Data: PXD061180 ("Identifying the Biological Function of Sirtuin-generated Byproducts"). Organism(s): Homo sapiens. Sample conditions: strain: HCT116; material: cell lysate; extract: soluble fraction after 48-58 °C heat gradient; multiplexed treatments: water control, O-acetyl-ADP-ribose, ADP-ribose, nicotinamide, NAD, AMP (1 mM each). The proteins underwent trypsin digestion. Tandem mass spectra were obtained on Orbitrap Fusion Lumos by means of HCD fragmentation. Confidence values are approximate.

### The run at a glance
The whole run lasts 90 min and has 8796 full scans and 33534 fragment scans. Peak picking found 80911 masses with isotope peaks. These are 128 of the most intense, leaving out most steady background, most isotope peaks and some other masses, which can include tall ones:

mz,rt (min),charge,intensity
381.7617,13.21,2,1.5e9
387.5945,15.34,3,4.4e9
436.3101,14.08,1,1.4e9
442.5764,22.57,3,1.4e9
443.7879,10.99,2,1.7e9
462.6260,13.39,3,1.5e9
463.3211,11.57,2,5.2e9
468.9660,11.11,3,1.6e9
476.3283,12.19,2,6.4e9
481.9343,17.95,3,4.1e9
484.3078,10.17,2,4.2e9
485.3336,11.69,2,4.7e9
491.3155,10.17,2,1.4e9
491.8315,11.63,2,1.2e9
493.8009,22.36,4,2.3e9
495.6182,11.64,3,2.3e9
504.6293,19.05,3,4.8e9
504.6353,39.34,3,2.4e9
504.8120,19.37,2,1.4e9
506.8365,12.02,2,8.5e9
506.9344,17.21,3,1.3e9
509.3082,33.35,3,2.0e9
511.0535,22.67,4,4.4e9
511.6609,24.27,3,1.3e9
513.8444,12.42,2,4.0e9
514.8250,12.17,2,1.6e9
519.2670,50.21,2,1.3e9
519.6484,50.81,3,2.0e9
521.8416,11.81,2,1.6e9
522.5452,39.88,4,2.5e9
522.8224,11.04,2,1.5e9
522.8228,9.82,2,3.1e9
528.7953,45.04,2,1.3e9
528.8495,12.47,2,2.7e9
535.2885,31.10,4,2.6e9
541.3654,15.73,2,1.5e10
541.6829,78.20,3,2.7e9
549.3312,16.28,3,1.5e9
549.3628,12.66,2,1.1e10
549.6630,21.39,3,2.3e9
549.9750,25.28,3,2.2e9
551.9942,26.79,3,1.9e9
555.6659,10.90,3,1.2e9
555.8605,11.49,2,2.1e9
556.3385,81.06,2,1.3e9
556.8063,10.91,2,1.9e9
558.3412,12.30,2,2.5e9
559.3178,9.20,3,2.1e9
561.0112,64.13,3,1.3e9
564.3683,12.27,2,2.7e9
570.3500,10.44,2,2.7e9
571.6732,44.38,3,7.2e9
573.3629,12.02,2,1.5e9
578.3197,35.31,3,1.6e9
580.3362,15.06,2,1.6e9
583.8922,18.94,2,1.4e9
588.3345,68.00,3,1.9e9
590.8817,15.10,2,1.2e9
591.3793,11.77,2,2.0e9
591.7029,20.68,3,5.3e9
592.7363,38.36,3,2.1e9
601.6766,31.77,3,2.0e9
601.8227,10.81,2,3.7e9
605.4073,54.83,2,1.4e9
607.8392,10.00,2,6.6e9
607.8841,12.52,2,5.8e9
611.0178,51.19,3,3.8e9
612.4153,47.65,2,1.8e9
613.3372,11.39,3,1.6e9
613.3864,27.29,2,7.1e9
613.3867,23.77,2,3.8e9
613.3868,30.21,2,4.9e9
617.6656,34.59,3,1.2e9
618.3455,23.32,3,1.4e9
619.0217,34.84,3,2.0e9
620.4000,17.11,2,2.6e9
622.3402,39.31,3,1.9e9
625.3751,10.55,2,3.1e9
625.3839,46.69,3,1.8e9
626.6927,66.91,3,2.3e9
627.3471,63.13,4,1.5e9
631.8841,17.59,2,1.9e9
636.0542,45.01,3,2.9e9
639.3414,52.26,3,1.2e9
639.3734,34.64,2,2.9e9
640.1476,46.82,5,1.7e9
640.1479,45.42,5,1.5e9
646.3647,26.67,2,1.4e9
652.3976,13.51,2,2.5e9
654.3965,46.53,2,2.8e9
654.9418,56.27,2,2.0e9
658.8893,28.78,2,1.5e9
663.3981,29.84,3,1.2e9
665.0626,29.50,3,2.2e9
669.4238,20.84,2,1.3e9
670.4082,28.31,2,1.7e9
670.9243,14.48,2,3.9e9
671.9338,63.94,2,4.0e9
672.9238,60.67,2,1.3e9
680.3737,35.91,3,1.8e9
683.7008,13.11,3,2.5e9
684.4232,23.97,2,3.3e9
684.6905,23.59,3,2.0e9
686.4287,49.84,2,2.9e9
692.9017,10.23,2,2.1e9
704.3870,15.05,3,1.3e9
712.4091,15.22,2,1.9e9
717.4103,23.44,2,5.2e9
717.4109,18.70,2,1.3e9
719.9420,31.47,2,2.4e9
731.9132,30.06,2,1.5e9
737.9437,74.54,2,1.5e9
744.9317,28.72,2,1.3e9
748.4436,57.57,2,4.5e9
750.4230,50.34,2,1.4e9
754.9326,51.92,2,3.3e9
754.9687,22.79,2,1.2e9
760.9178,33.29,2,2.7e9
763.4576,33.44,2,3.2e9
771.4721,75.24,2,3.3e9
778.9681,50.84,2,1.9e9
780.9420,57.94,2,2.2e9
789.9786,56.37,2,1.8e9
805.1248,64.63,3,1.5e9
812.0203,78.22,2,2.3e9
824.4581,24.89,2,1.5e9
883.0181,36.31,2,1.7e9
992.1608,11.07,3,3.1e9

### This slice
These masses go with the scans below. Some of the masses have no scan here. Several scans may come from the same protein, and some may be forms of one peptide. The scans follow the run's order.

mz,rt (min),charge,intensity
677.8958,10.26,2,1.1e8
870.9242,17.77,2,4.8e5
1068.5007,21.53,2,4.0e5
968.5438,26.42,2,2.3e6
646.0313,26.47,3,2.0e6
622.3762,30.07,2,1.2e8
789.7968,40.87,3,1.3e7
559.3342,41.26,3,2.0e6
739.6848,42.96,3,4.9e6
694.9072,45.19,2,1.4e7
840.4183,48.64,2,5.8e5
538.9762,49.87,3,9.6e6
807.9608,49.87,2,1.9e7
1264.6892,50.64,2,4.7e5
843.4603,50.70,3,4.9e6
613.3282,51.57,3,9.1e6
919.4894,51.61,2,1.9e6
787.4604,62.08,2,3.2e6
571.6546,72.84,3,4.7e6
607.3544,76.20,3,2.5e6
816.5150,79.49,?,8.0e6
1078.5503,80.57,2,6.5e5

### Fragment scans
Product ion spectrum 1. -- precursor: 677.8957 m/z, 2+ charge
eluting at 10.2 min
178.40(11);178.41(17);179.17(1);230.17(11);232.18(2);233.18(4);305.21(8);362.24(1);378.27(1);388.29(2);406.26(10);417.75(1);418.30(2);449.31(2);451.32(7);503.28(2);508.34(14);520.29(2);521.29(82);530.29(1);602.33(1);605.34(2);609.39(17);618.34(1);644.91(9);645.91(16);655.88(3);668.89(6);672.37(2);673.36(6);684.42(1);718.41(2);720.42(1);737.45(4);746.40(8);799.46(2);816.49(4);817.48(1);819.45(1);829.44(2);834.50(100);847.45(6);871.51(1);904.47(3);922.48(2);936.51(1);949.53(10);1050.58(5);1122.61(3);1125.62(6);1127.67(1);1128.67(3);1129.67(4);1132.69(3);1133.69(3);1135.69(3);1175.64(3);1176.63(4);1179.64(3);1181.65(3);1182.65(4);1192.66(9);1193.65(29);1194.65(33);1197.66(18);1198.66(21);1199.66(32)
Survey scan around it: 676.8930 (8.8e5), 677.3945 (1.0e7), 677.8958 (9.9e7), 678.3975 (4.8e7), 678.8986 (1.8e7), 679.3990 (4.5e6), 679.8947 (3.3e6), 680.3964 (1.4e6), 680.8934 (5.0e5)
Peak identities: 451.32 -> y1 +K(tmtpro) | 508.34 -> y2 +G | 609.39 -> y3 +T | 737.45 -> y4 +Q | 834.50 -> y5 +P | 417.75 -> y5²⁺ | 949.53 -> y6 +D | 406.26 -> b1 +(tmtpro)-T | 521.29 -> b2 +D | 618.34 -> b3 +P | 746.40 -> b4 +Q | 847.45 -> b5 +T | 904.47 -> b6 +G | 720.42 -> y4-NH3 | 816.49 -> y5-H2O | 817.48 -> y5-NH3 | 503.28 -> b2-H2O | 829.44 -> b5-H2O | 378.27 -> a1 | 718.41 -> a4 | 819.45 -> a5 | 668.89 -> precursor-H2O²⁺ | 305.21 -> cleaved tag
Candidate: (tmtpro)-TDPQTGK(tmtpro)
Confidence: very high
Protein: Glycerol-3-phosphate dehydrogenase, mitochondrial (GPD2, P43304)

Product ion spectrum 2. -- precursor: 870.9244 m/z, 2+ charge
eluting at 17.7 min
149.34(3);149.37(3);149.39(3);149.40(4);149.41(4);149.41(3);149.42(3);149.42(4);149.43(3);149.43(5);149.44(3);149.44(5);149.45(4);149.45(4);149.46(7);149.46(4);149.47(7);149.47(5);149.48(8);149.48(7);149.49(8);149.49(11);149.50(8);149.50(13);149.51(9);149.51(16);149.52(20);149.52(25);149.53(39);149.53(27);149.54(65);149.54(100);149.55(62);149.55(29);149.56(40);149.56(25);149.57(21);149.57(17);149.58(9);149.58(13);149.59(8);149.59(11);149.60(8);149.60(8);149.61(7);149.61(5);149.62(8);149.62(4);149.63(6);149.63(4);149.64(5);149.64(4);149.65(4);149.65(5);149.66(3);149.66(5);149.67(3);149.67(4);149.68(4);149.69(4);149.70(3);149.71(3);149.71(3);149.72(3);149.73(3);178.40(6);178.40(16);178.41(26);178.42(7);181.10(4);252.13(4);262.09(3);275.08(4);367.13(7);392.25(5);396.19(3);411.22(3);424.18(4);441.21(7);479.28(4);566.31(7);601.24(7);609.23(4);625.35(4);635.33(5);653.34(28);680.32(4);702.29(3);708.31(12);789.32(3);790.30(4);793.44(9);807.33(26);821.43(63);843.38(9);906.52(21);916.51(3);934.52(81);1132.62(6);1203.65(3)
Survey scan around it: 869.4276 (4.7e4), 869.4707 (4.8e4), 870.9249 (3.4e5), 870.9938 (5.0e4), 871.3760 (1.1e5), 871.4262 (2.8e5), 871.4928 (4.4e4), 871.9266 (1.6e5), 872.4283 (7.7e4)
Peak identities: 367.13 -> y3 +C(cam)TS | 609.23 -> y6 +AGN | 807.33 -> y8 +PT | 392.25 -> b1 +(tmtpro)-S | 479.28 -> b2 +S | 566.31 -> b3 +S | 653.34 -> b4 +S | 821.43 -> b6 +PA | 934.52 -> b7 +L | 1132.62 -> b9 +PT | 1203.65 -> b10 +A | 789.32 -> y8-H2O | 790.30 -> y8-NH3 | 635.33 -> b4-H2O | 916.51 -> b7-H2O | 625.35 -> a4 | 793.44 -> a6 | 906.52 -> a7 | 441.21 -> int PTAGN | 601.24 -> int PTAGNC(cam)
Candidate: (tmtpro)-SSSSPALPTAGNC(cam)TS
Confidence: very high
Protein: Period circadian protein homolog 1 (PER1, O15534)

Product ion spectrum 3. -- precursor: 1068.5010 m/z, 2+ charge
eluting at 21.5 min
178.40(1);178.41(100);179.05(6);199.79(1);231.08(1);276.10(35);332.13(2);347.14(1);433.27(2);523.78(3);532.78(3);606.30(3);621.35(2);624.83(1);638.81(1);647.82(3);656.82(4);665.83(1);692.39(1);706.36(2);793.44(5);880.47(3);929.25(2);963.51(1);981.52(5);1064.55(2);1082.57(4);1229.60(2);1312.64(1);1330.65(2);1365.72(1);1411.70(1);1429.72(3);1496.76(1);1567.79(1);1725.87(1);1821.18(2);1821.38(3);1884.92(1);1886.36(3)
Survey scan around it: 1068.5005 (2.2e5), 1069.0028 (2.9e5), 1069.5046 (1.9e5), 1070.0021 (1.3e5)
Peak identities: 179.05 -> y1 +C(cam) | 276.10 -> y2 +P | 347.14 -> y3 +A | 433.27 -> b1 +(tmtpro)-Q | 621.35 -> b3 +TS | 692.39 -> b4 +A | 793.44 -> b5 +T | 880.47 -> b6 +S | 981.52 -> b7 +T | 1082.57 -> b8 +T | 1229.60 -> b9 +M(ox) | 1330.65 -> b10 +T | 1429.72 -> b11 +V | 963.51 -> b7-H2O | 1064.55 -> b8-H2O | 1312.64 -> b10-H2O | 1365.72 -> b11-CH4SO | 1411.70 -> b11-H2O | 1496.76 -> b12-CH4SO | 1567.79 -> b13-CH4SO | 1725.87 -> b15-CH4SO
Candidate: (tmtpro)-QTSATSTTM(ox)TVMATGAPC(cam)
Confidence: very high
Protein: Host cell factor 1 (HCFC1, P51610)

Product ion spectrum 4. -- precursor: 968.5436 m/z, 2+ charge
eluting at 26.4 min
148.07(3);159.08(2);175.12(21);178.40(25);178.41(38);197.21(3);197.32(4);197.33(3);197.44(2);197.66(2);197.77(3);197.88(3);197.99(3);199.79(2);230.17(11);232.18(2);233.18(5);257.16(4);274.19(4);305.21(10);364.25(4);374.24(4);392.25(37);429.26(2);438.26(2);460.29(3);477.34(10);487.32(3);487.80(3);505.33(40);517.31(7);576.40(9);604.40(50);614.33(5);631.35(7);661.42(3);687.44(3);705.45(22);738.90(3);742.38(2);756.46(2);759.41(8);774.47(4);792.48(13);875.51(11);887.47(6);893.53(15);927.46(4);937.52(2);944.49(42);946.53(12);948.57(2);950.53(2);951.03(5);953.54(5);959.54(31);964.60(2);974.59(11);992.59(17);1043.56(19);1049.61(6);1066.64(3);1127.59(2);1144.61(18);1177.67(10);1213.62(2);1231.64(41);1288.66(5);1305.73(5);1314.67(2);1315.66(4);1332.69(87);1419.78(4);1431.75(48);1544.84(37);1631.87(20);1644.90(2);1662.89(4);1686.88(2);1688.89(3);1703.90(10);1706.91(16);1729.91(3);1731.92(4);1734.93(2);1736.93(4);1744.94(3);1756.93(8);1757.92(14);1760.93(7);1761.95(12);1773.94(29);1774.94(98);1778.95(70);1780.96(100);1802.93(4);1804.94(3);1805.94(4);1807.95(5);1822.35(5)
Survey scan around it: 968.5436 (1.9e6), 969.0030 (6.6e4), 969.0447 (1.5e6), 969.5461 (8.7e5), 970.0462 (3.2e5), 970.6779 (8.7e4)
Peak identities: 175.12 -> y1 +R | 274.19 -> y2 +V | 460.29 -> y4 +SV | 517.31 -> y5 +G | 631.35 -> y6 +N | 759.41 -> y7 +Q | 887.47 -> y8 +Q | 944.49 -> y9 +G | 1043.56 -> y10 +V | 1144.61 -> y11 +T | 1231.64 -> y12 +S | 1332.69 -> y13 +T | 1431.75 -> y14 +V | 1544.84 -> y15 +L | 392.25 -> b1 +(tmtpro)-S | 505.33 -> b2 +L | 604.40 -> b3 +V | 705.45 -> b4 +T | 792.48 -> b5 +S | 893.53 -> b6 +T | 992.59 -> b7 +V | 1049.61 -> b8 +G | 1177.67 -> b9 +Q | 1305.73 -> b10 +Q | 1419.78 -> b11 +N | 1662.89 -> b14 +GSV | 257.16 -> y2-NH3 | 614.33 -> y6-NH3 | 742.38 -> y7-NH3 | 927.46 -> y9-NH3 | 1127.59 -> y11-NH3 | 1213.62 -> y12-H2O | 1314.67 -> y13-H2O | 1315.66 -> y13-NH3 | 487.32 -> b2-H2O | 687.44 -> b4-H2O | 774.47 -> b5-H2O | 875.51 -> b6-H2O | 974.59 -> b7-H2O | 1644.90 -> b14-H2O | 1744.94 -> b15-NH3 | 364.25 -> a1 | 477.34 -> a2 | 576.40 -> a3 | 964.60 -> a7 | 959.54 -> precursor-H2O²⁺ | 305.21 -> cleaved tag
Candidate: (tmtpro)-SLVTSTVGQQNGSVVR
Confidence: very high
Protein: Host cell factor 1 (HCFC1, P51610)

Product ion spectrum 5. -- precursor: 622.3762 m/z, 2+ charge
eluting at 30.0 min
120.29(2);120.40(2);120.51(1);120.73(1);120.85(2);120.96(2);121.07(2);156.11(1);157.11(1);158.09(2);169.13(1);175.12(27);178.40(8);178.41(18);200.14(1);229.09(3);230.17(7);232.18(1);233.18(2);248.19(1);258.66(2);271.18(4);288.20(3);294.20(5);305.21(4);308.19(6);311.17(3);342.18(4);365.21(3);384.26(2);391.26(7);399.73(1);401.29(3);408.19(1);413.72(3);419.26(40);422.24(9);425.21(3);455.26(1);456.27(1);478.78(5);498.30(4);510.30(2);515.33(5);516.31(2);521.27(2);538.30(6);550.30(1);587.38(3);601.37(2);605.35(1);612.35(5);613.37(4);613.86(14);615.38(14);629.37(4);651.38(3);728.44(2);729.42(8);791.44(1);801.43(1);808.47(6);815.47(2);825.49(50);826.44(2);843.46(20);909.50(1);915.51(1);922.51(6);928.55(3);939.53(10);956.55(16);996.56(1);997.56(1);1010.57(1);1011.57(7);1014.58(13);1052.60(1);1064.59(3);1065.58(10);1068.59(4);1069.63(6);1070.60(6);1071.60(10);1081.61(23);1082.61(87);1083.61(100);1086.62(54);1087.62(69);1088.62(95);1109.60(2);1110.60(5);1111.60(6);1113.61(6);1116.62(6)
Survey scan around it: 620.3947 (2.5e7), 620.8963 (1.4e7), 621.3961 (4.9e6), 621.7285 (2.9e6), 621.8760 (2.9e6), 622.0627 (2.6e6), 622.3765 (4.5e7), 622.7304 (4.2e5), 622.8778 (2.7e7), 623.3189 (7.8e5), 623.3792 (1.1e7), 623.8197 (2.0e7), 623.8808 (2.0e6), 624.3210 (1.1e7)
Peak identities: 175.12 -> y1 +R | 288.20 -> y2 +I | 401.29 -> y3 +L | 515.33 -> y4 +N | 629.37 -> y5 +N | 728.44 -> y6 +V | 825.49 -> y7 +P | 419.26 -> b1 +(tmtpro)-N | 516.31 -> b2 +P | 615.38 -> b3 +V | 729.42 -> b4 +N | 843.46 -> b5 +N | 956.55 -> b6 +L | 1069.63 -> b7 +I | 157.11 -> y1-H2O | 158.09 -> y1-NH3 | 271.18 -> y2-NH3 | 384.26 -> y3-NH3 | 612.35 -> y5-NH3 | 808.47 -> y7-NH3 | 498.30 -> b2-H2O | 826.44 -> b5-NH3 | 1052.60 -> b7-NH3 | 391.26 -> a1 | 587.38 -> a3 | 815.47 -> a5 | 928.55 -> a6 | 613.37 -> precursor-H2O²⁺ | 613.86 -> precursor-NH3²⁺ | 311.17 -> int PVN | 342.18 -> int NNL | 425.21 -> int PVNN | 455.26 -> int NNLI | 538.30 -> int PVNNL | 651.38 -> int PVNNLI | 305.21 -> cleaved tag
Candidate: (tmtpro)-NPVNNLIR
Confidence: very high
Protein: Nectin-3 (NECTIN3, Q9NQS3)

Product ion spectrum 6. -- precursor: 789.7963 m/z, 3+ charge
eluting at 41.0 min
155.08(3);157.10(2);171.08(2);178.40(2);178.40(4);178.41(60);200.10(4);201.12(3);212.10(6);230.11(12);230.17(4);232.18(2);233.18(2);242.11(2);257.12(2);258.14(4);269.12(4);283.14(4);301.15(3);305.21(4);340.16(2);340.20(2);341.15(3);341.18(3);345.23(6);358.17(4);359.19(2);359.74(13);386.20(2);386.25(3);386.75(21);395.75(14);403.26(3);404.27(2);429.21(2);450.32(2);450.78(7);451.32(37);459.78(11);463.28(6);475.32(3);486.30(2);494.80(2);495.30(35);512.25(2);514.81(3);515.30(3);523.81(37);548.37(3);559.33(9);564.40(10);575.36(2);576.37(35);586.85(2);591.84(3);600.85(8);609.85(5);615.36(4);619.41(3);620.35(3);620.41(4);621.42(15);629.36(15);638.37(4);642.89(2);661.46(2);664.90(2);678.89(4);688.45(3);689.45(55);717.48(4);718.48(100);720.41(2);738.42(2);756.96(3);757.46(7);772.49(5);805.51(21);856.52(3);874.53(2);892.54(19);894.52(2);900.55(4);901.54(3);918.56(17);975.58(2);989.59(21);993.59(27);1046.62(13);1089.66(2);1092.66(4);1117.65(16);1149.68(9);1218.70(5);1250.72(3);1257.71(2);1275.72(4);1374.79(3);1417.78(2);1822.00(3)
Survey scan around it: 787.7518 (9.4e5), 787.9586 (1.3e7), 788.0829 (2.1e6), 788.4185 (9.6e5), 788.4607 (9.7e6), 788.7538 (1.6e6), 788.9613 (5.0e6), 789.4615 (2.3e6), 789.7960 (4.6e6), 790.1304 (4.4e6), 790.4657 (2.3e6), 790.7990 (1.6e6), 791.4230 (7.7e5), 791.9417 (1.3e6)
Peak identities: 451.32 -> y1 +K(tmtpro) | 564.40 -> y2 +I | 621.42 -> y3 +G | 718.48 -> y4 +P | 359.74 -> y4²⁺ | 805.51 -> y5 +S | 403.26 -> y5²⁺ | 892.54 -> y6 +S | 993.59 -> y7 +T | 1092.66 -> y8 +V | 1149.68 -> y9 +G | 1250.72 -> y10 +T | 463.28 -> b2 +(tmtpro)-SA | 576.37 -> b3 +I | 689.45 -> b4 +I | 918.56 -> b6 +TQ | 989.59 -> b7 +A | 1046.62 -> b8 +G | 1117.65 -> b9 +A | 1218.70 -> b10 +T | 1275.72 -> b11 +G | 1374.79 -> b12 +V | 874.53 -> y6-H2O | 975.58 -> y7-H2O | 772.49 -> b5-H2O | 900.55 -> b6-H2O | 1257.71 -> b11-H2O | 548.37 -> a3 | 661.46 -> a4 | 1089.66 -> a9 | 155.08 -> int PG | 157.10 -> int GV | 200.10 -> int QA | 201.12 -> int VT | 212.10 -> int TQ-H2O | 230.11 -> int TQ | 242.11 -> int SPG | 257.12 -> int QAG | 258.14 -> int TGV | 283.14 -> int TQA-H2O | 301.15 -> int TQA | 358.17 -> int TQAG | 359.19 -> int TGVT | 305.21 -> cleaved tag
Candidate: (tmtpro)-SAIITQAGATGVTSSPGIK(tmtpro)
Confidence: very high
Protein: Host cell factor 1 (HCFC1, P51610)

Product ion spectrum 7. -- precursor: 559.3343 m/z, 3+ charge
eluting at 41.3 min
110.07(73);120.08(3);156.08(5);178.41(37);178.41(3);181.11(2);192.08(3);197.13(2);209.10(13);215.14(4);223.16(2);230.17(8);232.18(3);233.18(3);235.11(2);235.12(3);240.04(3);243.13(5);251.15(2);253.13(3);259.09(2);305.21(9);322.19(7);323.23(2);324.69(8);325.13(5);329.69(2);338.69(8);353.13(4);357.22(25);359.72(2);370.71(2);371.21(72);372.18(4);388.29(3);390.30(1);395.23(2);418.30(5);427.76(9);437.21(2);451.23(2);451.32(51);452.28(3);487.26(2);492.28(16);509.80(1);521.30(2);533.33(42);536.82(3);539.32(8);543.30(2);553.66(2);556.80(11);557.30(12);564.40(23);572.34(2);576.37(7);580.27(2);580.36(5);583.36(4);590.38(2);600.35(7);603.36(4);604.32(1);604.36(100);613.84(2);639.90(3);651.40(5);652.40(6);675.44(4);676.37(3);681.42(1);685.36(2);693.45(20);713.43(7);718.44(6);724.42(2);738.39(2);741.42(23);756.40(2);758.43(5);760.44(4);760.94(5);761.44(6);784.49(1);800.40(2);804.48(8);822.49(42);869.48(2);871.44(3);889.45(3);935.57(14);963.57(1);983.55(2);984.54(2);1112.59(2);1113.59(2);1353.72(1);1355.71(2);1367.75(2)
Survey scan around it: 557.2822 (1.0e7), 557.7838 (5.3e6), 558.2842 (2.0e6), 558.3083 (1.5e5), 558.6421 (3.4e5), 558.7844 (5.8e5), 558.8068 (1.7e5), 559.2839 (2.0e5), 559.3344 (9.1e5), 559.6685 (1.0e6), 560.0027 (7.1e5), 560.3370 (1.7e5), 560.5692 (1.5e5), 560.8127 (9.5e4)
Peak identities: 451.32 -> y1 +K(tmtpro) | 564.40 -> y2 +L | 693.45 -> y3 +E | 822.49 -> y4 +E | 935.57 -> y5 +I | 536.82 -> y6²⁺ +H | 572.34 -> y7²⁺ +A | 418.30 -> b1 +(tmtpro)-L | 533.33 -> b2 +D | 604.36 -> b3 +A | 741.42 -> b4 +H | 371.21 -> b4²⁺ | 427.76 -> b5²⁺ +I | 983.55 -> b6 +E | 492.28 -> b6²⁺ | 1112.59 -> b7 +E | 556.80 -> b7²⁺ | 675.44 -> y3-H2O | 804.48 -> y4-H2O | 390.30 -> a1 | 576.37 -> a3 | 713.43 -> a4 | 553.66 -> precursor-NH3³⁺ | 181.11 -> int AH-CO | 209.10 -> int AH | 215.14 -> int IE-CO | 223.16 -> int HI-CO | 243.13 -> int IE | 251.15 -> int HI | 259.09 -> int EE | 322.19 -> int AHI | 372.18 -> int IEE | 437.21 -> int DAHI | 451.23 -> int AHIE | 110.07 -> Imm-H | 305.21 -> cleaved tag | 557.30 -> b7²⁺ 13C | 1113.59 -> b7 13C
Candidate: (tmtpro)-LDAHIEELK(tmtpro)
Confidence: very high
Protein: Centrosomal protein of 63 kDa (CEP63, Q96MT8)

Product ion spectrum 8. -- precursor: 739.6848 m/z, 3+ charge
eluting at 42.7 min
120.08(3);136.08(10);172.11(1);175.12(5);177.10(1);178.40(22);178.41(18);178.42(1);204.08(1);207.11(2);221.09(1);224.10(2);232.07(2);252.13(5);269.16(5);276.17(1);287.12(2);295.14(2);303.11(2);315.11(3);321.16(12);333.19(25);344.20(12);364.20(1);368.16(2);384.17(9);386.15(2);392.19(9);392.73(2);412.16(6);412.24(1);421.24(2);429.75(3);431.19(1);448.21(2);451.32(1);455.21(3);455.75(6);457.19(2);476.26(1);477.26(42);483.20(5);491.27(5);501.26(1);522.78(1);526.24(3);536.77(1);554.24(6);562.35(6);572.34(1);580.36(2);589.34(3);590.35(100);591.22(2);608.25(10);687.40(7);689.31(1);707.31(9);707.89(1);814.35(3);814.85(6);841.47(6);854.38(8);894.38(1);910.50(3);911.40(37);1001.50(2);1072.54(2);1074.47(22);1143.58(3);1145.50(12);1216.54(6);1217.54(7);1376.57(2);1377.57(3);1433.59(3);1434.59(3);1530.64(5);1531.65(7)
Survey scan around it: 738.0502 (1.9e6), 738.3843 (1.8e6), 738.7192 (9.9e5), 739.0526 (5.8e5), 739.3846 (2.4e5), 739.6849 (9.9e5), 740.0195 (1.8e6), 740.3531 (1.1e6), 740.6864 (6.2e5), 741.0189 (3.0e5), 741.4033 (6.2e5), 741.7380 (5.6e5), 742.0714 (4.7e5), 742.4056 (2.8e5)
Peak identities: 175.12 -> y1 +R | 276.17 -> y2 +T | 333.19 -> y3 +G | 448.21 -> y4 +D | 608.25 -> y5 +C(cam) | 707.31 -> y6 +V | 854.38 -> y7 +F | 911.40 -> y8 +G | 1074.47 -> y9 +Y | 1145.50 -> y10 +A | 1216.54 -> y11 +A | 1376.57 -> y12 +C(cam) | 1433.59 -> y13 +G | 1530.64 -> y14 +P | 814.35 -> y15²⁺ +P | 477.26 -> b2 +(tmtpro)-GD | 590.35 -> b3 +I | 687.40 -> b4 +P | 841.47 -> b6 +PG | 1001.50 -> b7 +C(cam) | 1072.54 -> b8 +A | 1143.58 -> b9 +A | 431.19 -> y4-NH3 | 591.22 -> y5-NH3 | 689.31 -> y6-H2O | 894.38 -> y8-NH3 | 572.34 -> b3-H2O | 562.35 -> a3 | 204.08 -> int C(cam)A-CO | 221.09 -> int YG | 232.07 -> int C(cam)A | 252.13 -> int PPG | 303.11 -> int C(cam)AA | 315.11 -> int PGC(cam) | 368.16 -> int YGF | 386.15 -> int PGC(cam)A | 412.16 -> int PPGC(cam) | 457.19 -> int PGC(cam)AA | 483.20 -> int PPGC(cam)A | 554.24 -> int PPGC(cam)AA | 120.08 -> Imm-F | 136.08 -> Imm-Y | 1217.54 -> y11 13C | 1377.57 -> y12 13C | 1434.59 -> y13 13C | 1531.65 -> y14 13C
Candidate: (tmtpro)-GDIPPGC(cam)AAYGFVC(cam)DGTR
Confidence: very high
Protein: Host cell factor 1 (HCFC1, P51610)

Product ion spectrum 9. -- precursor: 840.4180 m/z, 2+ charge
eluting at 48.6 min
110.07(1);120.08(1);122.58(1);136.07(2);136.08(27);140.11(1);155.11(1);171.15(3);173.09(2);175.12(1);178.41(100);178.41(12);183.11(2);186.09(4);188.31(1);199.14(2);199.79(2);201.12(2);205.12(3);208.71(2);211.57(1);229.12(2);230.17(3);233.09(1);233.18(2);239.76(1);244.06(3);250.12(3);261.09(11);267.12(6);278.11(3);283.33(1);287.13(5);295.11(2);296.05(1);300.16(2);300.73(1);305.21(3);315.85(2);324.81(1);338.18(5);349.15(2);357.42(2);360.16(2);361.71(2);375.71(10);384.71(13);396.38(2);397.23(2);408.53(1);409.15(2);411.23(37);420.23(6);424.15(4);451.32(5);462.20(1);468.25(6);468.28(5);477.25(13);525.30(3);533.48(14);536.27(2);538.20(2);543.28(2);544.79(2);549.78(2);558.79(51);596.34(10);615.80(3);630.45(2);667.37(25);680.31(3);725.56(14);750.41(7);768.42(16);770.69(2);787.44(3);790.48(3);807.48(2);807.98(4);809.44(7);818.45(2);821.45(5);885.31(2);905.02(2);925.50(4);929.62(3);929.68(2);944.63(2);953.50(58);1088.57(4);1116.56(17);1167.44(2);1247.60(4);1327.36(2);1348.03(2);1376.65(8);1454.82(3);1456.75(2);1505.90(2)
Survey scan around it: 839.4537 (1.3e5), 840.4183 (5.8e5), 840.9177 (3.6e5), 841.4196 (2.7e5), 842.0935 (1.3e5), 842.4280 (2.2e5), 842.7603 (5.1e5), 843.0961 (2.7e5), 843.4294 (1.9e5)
Peak identities: 205.12 -> y2 +VS | 468.28 -> b1 +(tmtpro)-Y | 525.30 -> b2 +G | 596.34 -> b3 +A | 667.37 -> b4 +A | 768.42 -> b5 +T | 953.50 -> b7 +AN | 1116.56 -> b8 +Y | 1247.60 -> b9 +M | 1376.65 -> b10 +E | 750.41 -> b5-H2O | 821.45 -> b6-H2O | 925.50 -> a7 | 1088.57 -> a8 | 287.13 -> int TAN | 349.15 -> int ANY | 360.16 -> int MEV | 409.15 -> int NYM | 424.15 -> int YME | 538.20 -> int NYME | 136.08 -> Imm-Y | 305.21 -> cleaved tag
Candidate: (tmtpro)-YGAATANYMEVVS
Confidence: very high
Protein: Glycerol-3-phosphate dehydrogenase, mitochondrial (GPD2, P43304)

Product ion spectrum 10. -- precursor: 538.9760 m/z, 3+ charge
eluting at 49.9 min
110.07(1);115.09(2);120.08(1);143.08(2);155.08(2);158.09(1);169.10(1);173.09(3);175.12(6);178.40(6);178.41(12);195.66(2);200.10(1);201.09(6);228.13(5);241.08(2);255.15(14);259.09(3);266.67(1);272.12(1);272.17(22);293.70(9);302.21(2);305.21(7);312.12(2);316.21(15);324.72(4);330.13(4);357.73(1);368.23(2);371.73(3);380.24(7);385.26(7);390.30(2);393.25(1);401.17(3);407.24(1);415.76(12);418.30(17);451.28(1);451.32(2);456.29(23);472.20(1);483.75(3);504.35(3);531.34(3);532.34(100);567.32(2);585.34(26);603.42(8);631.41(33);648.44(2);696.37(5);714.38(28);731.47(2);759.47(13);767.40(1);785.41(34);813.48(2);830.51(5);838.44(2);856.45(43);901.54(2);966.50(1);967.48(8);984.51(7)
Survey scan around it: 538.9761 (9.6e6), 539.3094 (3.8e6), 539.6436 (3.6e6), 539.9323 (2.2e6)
Peak identities: 175.12 -> y1 +R | 272.17 -> y2 +P | 385.26 -> y3 +L | 456.29 -> y4 +A | 585.34 -> y5 +E | 714.38 -> y6 +E | 785.41 -> y7 +A | 856.45 -> y8 +A | 984.51 -> y9 +Q | 418.30 -> b1 +(tmtpro)-L | 532.34 -> b2 +N | 631.41 -> b3 +V | 759.47 -> b4 +Q | 830.51 -> b5 +A | 901.54 -> b6 +A | 158.09 -> y1-NH3 | 255.15 -> y2-NH3 | 368.23 -> y3-NH3 | 567.32 -> y5-H2O | 696.37 -> y6-H2O | 767.40 -> y7-H2O | 838.44 -> y8-H2O | 966.50 -> y9-H2O | 967.48 -> y9-NH3 | 483.75 -> y9-H2O²⁺ | 813.48 -> b5-NH3 | 390.30 -> a1 | 504.35 -> a2 | 603.42 -> a3 | 731.47 -> a4 | 115.09 -> int AA-CO | 143.08 -> int AA | 173.09 -> int AE-CO | 200.10 -> int QA | 201.09 -> int AE | 228.13 -> int VQ | 241.08 -> int EE-H2O | 259.09 -> int EE | 272.12 -> int AAE | 312.12 -> int AEE-H2O | 330.13 -> int AEE | 401.17 -> int AAEE | 305.21 -> cleaved tag
Candidate: (tmtpro)-LNVQAAEEALPR
Confidence: very high
Protein: Glycerol-3-phosphate dehydrogenase, mitochondrial (GPD2, P43304)

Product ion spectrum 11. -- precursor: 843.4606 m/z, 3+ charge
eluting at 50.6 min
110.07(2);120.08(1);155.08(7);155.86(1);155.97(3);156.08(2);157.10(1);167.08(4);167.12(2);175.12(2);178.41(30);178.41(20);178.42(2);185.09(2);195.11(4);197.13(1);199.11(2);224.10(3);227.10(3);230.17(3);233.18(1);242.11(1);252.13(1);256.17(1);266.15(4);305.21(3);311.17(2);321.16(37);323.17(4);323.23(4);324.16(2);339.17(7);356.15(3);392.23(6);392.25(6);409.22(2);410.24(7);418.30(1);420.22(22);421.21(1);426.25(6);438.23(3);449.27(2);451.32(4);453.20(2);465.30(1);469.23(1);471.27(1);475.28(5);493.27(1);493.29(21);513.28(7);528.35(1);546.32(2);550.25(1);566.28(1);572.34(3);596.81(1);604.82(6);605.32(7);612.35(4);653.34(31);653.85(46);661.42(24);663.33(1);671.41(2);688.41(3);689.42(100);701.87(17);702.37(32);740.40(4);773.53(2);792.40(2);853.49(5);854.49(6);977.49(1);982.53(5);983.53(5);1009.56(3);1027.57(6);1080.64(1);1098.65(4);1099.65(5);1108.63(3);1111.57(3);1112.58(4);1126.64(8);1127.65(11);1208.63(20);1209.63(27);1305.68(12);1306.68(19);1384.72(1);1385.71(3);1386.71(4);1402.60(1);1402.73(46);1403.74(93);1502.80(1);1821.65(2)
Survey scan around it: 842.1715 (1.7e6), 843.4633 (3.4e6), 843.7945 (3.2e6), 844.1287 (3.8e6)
Peak identities: 175.12 -> y1 +R | 426.25 -> y4 +PGP | 513.28 -> y5 +S | 612.35 -> y6 +V | 740.40 -> y7 +Q | 853.49 -> y8 +L | 982.53 -> y9 +E | 1111.57 -> y10 +E | 1208.63 -> y11 +P | 604.82 -> y11²⁺ | 1305.68 -> y12 +P | 653.34 -> y12²⁺ | 1402.73 -> y13 +P | 701.87 -> y13²⁺ | 392.25 -> b1 +(tmtpro)-S | 493.29 -> b2 +T | 689.42 -> b4 +PV | 1027.57 -> b8 | 1126.64 -> b9 +V | 409.22 -> y4-NH3 | 1384.72 -> y13-H2O | 1385.71 -> y13-NH3 | 475.28 -> b2-H2O | 572.34 -> b3-H2O | 671.41 -> b4-H2O | 1009.56 -> b8-H2O | 1108.63 -> b9-H2O | 465.30 -> a2 | 661.42 -> a4 | 1098.65 -> a9 | 224.10 -> int GPS-H2O | 242.11 -> int GPS | 252.13 -> int PGP | 324.16 -> int PPE | 339.17 -> int PGPS | 356.15 -> int PEE | 421.21 -> int PPPE | 438.23 -> int PGPSV | 453.20 -> int PPEE | 469.23 -> int PEEL | 550.25 -> int PPPEE | 566.28 -> int PPEEL | 663.33 -> int PPPEEL | 305.21 -> cleaved tag | 605.32 -> y11²⁺ 13C | 653.85 -> y12²⁺ 13C | 983.53 -> y9 13C | 1099.65 -> a9 13C | 1127.65 -> b9 13C | 1209.63 -> y11 13C | 1306.68 -> y12 13C | 1386.71 -> y13-NH3 13C
Candidate: (tmtpro)-STPVPGPSVPPPEELQVSPGPR
Confidence: very high
Protein: Host cell factor 1 (HCFC1, P51610)

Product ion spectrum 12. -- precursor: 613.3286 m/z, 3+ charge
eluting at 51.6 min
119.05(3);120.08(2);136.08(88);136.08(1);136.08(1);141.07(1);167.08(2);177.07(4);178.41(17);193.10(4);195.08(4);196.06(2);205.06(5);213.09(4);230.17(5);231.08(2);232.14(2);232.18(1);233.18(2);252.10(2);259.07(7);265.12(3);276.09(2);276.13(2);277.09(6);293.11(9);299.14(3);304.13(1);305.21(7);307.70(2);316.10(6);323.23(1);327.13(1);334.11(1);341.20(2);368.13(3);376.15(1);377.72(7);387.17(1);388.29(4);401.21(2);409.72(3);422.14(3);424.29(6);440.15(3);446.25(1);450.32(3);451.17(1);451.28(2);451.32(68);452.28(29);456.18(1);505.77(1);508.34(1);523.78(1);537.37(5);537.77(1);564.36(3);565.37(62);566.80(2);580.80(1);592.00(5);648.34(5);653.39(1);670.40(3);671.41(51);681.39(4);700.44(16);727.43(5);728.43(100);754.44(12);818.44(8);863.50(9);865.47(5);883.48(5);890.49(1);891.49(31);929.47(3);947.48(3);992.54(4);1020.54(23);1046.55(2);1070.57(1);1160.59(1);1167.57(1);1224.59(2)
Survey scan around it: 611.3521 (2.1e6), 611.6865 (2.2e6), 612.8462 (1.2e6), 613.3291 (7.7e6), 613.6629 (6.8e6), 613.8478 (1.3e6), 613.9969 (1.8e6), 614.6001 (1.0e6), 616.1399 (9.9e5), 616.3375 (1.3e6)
Peak identities: 451.32 -> y1 +K(tmtpro) | 307.70 -> y2²⁺ +Y | 671.41 -> y3 +G | 818.44 -> y4 +M(ox) | 409.72 -> y4²⁺ | 947.48 -> y5 +E | 452.28 -> b1 +(tmtpro)-F | 565.37 -> b2 +L | 728.43 -> b3 +Y | 891.49 -> b4 +Y | 1020.54 -> b5 +E | 1167.57 -> b6 +M(ox) | 1224.59 -> b7 +G | 653.39 -> y3-H2O | 754.44 -> y4-CH4SO | 377.72 -> y4-CH4SO²⁺ | 401.21 -> y4-NH3²⁺ | 883.48 -> y5-CH4SO | 929.47 -> y5-H2O | 1046.55 -> y6-CH4SO | 1160.59 -> b7-CH4SO | 424.29 -> a1 | 537.37 -> a2 | 700.44 -> a3 | 863.50 -> a4 | 992.54 -> a5 | 592.00 -> precursor-CH4SO³⁺ | 177.07 -> int M(ox)G-CO | 205.06 -> int M(ox)G | 259.07 -> int EM(ox)-H2O | 265.12 -> int YE-CO | 277.09 -> int EM(ox) | 293.11 -> int YE | 299.14 -> int YY-CO | 316.10 -> int EM(ox)G-H2O | 327.13 -> int YY | 334.11 -> int EM(ox)G | 368.13 -> int M(ox)GY | 422.14 -> int YEM(ox)-H2O | 440.15 -> int YEM(ox) | 456.18 -> int YYE | 120.08 -> Imm-F | 136.08 -> Imm-Y | 305.21 -> cleaved tag
Candidate: (tmtpro)-FLYYEM(ox)GYK(tmtpro)
Confidence: very high
Protein: Glycerol-3-phosphate dehydrogenase, mitochondrial (GPD2, P43304)

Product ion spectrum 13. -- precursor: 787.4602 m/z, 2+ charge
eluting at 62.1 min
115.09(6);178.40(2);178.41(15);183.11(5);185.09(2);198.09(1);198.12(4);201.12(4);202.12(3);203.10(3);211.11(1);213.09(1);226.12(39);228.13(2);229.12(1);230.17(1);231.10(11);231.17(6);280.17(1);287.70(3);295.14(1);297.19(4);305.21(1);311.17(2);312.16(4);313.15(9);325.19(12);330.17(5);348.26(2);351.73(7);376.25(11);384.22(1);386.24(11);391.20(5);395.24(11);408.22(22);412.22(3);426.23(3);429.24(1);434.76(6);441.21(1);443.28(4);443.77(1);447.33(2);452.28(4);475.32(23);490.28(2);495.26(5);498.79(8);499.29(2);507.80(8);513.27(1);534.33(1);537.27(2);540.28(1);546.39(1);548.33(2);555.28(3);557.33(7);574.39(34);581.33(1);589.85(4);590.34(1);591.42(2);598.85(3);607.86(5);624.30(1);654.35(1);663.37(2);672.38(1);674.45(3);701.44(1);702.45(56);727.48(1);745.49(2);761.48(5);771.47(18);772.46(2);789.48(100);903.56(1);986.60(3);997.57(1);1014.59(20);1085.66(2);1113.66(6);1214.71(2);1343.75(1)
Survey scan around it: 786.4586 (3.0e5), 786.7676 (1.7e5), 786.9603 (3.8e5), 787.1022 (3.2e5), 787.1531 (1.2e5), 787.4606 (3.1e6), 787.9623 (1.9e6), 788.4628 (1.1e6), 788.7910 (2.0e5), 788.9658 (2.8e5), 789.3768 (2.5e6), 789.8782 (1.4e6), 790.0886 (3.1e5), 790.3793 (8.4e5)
Peak identities: 231.17 -> y2 +VL | 376.25 -> b1 +(tmtpro)-A | 475.32 -> b2 +V | 574.39 -> b3 +V | 702.45 -> b4 +Q | 789.48 -> b5 +S | 1014.59 -> b7 +PQ | 1113.66 -> b8 +V | 1214.71 -> b9 +T | 1343.75 -> b10 +E | 771.47 -> b5-H2O | 772.46 -> b5-NH3 | 997.57 -> b7-NH3 | 348.26 -> a1 | 447.33 -> a2 | 546.39 -> a3 | 674.45 -> a4 | 761.48 -> a5 | 986.60 -> a7 | 1085.66 -> a8 | 183.11 -> int VT-H2O | 185.09 -> int SP | 198.12 -> int PQ-CO | 201.12 -> int VT | 203.10 -> int TE-CO | 211.11 -> int EV-H2O | 213.09 -> int TE-H2O | 226.12 -> int PQ | 228.13 -> int VQ | 229.12 -> int EV | 231.10 -> int TE | 295.14 -> int QSP-H2O | 312.16 -> int VTE-H2O | 313.15 -> int QSP | 325.19 -> int PQV | 330.17 -> int VTE | 412.22 -> int VQSP | 426.23 -> int PQVT | 429.24 -> int VTEV | 441.21 -> int QSPQ | 555.28 -> int PQVTE | 654.35 -> int PQVTEV | 305.21 -> cleaved tag
Candidate: (tmtpro)-AVVQSPQVTEVL
Confidence: very high
Protein: MAP7 domain-containing protein 1 (MAP7D1, Q3KQU3)

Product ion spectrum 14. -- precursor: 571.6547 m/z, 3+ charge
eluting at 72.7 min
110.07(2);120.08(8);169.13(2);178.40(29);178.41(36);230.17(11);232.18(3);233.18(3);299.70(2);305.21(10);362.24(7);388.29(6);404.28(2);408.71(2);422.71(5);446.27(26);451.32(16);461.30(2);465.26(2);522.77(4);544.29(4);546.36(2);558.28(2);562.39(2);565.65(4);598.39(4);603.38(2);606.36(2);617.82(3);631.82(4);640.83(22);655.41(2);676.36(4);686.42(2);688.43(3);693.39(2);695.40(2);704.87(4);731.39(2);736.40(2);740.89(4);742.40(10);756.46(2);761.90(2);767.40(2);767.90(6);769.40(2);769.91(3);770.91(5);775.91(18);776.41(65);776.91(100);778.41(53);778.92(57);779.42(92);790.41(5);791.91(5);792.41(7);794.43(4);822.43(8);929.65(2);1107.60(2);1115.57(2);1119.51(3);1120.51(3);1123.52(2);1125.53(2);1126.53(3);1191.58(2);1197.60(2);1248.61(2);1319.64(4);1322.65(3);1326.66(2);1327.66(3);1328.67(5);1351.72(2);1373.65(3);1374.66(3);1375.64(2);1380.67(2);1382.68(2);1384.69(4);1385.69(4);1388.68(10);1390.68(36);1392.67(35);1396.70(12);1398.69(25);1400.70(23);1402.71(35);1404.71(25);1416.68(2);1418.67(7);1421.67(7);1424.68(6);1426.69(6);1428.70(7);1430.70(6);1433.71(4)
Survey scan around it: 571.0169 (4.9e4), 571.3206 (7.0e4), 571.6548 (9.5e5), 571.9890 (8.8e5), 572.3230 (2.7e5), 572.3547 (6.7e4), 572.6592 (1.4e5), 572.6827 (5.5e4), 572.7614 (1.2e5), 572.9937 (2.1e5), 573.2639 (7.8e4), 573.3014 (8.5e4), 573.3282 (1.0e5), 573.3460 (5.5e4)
Peak identities: nothing assigned
Candidate: no peptide assigned

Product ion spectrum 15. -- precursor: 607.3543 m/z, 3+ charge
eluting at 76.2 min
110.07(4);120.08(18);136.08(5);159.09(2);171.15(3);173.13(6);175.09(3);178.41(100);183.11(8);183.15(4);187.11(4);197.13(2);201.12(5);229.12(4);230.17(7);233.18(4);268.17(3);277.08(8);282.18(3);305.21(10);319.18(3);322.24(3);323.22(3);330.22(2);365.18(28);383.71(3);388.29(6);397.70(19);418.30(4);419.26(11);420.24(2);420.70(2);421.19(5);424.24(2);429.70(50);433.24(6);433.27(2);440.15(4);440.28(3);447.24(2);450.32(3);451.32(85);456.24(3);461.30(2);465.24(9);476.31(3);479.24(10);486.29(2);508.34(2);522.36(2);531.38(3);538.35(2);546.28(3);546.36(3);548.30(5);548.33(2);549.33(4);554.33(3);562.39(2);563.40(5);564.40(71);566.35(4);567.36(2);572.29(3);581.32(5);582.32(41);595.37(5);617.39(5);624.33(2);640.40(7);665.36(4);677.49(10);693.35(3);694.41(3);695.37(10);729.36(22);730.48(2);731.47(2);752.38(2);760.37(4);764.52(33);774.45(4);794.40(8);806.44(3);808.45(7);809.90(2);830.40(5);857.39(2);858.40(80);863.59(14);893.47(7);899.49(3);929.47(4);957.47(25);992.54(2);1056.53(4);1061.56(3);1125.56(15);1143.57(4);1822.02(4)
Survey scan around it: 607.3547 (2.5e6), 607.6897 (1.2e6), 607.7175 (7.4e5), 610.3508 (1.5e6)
Peak identities: 451.32 -> y1 +K(tmtpro) | 564.40 -> y2 +L | 677.49 -> y3 +L | 764.52 -> y4 +S | 863.59 -> y5 +V | 546.36 -> y7²⁺ +EV | 419.26 -> b1 +(tmtpro)-N | 582.32 -> b2 +Y | 729.36 -> b3 +M(ox) | 858.40 -> b4 +E | 957.47 -> b5 +V | 1056.53 -> b6 +V | 1143.57 -> b7 +S | 665.36 -> b3-CH4SO | 794.40 -> b4-CH4SO | 893.47 -> b5-CH4SO | 992.54 -> b6-CH4SO | 1125.56 -> b7-H2O | 554.33 -> a2 | 830.40 -> a4 | 929.47 -> a5 | 173.13 -> int SL-CO | 183.11 -> int SL-H2O | 187.11 -> int VS | 201.12 -> int SL | 229.12 -> int EV | 277.08 -> int M(ox)E | 440.15 -> int YM(ox)E | 136.08 -> Imm-Y | 305.21 -> cleaved tag
Candidate: (tmtpro)-NYM(ox)EVVSLLK(tmtpro)
Confidence: very high
Protein: Glycerol-3-phosphate dehydrogenase, mitochondrial (GPD2, P43304)

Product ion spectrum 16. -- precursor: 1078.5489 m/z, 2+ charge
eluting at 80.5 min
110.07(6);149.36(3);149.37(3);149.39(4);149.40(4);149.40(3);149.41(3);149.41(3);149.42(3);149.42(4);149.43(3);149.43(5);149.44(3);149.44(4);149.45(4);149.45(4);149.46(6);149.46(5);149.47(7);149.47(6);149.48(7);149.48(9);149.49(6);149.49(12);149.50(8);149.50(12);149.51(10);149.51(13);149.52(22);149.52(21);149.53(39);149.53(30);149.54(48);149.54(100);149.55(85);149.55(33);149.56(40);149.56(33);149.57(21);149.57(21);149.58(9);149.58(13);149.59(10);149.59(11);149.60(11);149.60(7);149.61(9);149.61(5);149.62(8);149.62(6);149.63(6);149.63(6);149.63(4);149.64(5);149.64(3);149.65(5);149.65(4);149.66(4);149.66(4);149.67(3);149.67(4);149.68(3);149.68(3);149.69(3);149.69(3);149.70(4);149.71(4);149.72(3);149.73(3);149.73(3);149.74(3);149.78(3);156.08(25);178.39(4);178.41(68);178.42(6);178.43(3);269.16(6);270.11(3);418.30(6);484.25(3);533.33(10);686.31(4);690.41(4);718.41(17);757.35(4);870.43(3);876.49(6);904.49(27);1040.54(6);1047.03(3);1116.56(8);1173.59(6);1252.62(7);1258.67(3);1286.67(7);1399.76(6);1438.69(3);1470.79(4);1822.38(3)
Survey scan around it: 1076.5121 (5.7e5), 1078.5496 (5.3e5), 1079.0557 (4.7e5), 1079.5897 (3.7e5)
Peak identities: 156.08 -> y1 +H | 269.16 -> y2 +L | 484.25 -> y4 +NT | 686.31 -> y6 +SD | 757.35 -> y7 +A | 870.43 -> y8 +L | 1040.54 -> y10 +GL | 1252.62 -> y12 +PD | 1438.69 -> y13 +W | 418.30 -> b1 +(tmtpro)-L | 533.33 -> b2 +D | 718.41 -> b4 +GQ | 904.49 -> b5 +W | 1116.56 -> b7 +PD | 1173.59 -> b8 +G | 1286.67 -> b9 +L | 1399.76 -> b10 +L | 1470.79 -> b11 +A | 690.41 -> a4 | 876.49 -> a5 | 1258.67 -> a9 | 110.07 -> Imm-H
Candidate: (tmtpro)-LDGQWPDGLLASDNTLH
Confidence: high
Protein: Nectin-3 (NECTIN3, Q9NQS3)

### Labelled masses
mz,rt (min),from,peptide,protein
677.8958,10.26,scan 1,(tmtpro)-TDPQTGK(tmtpro),GPD2
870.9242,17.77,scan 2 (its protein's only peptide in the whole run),(tmtpro)-SSSSPALPTAGNC(cam)TS,PER1 (rests on one peptide)
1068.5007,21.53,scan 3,(tmtpro)-QTSATSTTM(ox)TVMATGAPC(cam),HCFC1
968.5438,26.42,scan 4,(tmtpro)-SLVTSTVGQQNGSVVR,HCFC1
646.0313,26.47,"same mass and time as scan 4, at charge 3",(tmtpro)-SLVTSTVGQQNGSVVR,HCFC1
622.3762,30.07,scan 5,(tmtpro)-NPVNNLIR,NECTIN3
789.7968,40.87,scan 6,(tmtpro)-SAIITQAGATGVTSSPGIK(tmtpro),HCFC1
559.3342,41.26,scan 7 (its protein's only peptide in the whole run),(tmtpro)-LDAHIEELK(tmtpro),CEP63 (rests on one peptide)
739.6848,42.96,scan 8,(tmtpro)-GDIPPGC(cam)AAYGFVC(cam)DGTR,HCFC1
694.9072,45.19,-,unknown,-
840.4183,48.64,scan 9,(tmtpro)-YGAATANYMEVVS,GPD2
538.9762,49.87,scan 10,(tmtpro)-LNVQAAEEALPR,GPD2
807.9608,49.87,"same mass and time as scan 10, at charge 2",(tmtpro)-LNVQAAEEALPR,GPD2
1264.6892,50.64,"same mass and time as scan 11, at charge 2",(tmtpro)-STPVPGPSVPPPEELQVSPGPR,HCFC1
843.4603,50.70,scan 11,(tmtpro)-STPVPGPSVPPPEELQVSPGPR,HCFC1
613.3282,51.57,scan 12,(tmtpro)-FLYYEM(ox)GYK(tmtpro),GPD2
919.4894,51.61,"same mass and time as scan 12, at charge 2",(tmtpro)-FLYYEM(ox)GYK(tmtpro),GPD2
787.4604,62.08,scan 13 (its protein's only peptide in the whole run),(tmtpro)-AVVQSPQVTEVL,MAP7D1 (rests on one peptide)
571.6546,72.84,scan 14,unknown,-
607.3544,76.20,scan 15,(tmtpro)-NYM(ox)EVVSLLK(tmtpro),GPD2
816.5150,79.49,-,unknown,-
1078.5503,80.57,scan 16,(tmtpro)-LDGQWPDGLLASDNTLH,NECTIN3

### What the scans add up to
- Scans 1, 9, 10, 12 and 15: 5 peptides of Glycerol-3-phosphate dehydrogenase, mitochondrial (GPD2, P43304). These scans cover residues 239-254, 256-262, 561-572 and 598-606 of its 727 residues.
- Scans 3, 4, 6, 8 and 11: 5 peptides of Host cell factor 1 (HCFC1, P51610). These scans cover residues 76-93, 775-793, 1058-1073, 1170-1187 and 1490-1511 of its 2035 residues.
- Scans 5 and 16: 2 peptides of Nectin-3 (NECTIN3, Q9NQS3). These scans cover residues 307-323 and 476-483 of its 549 residues.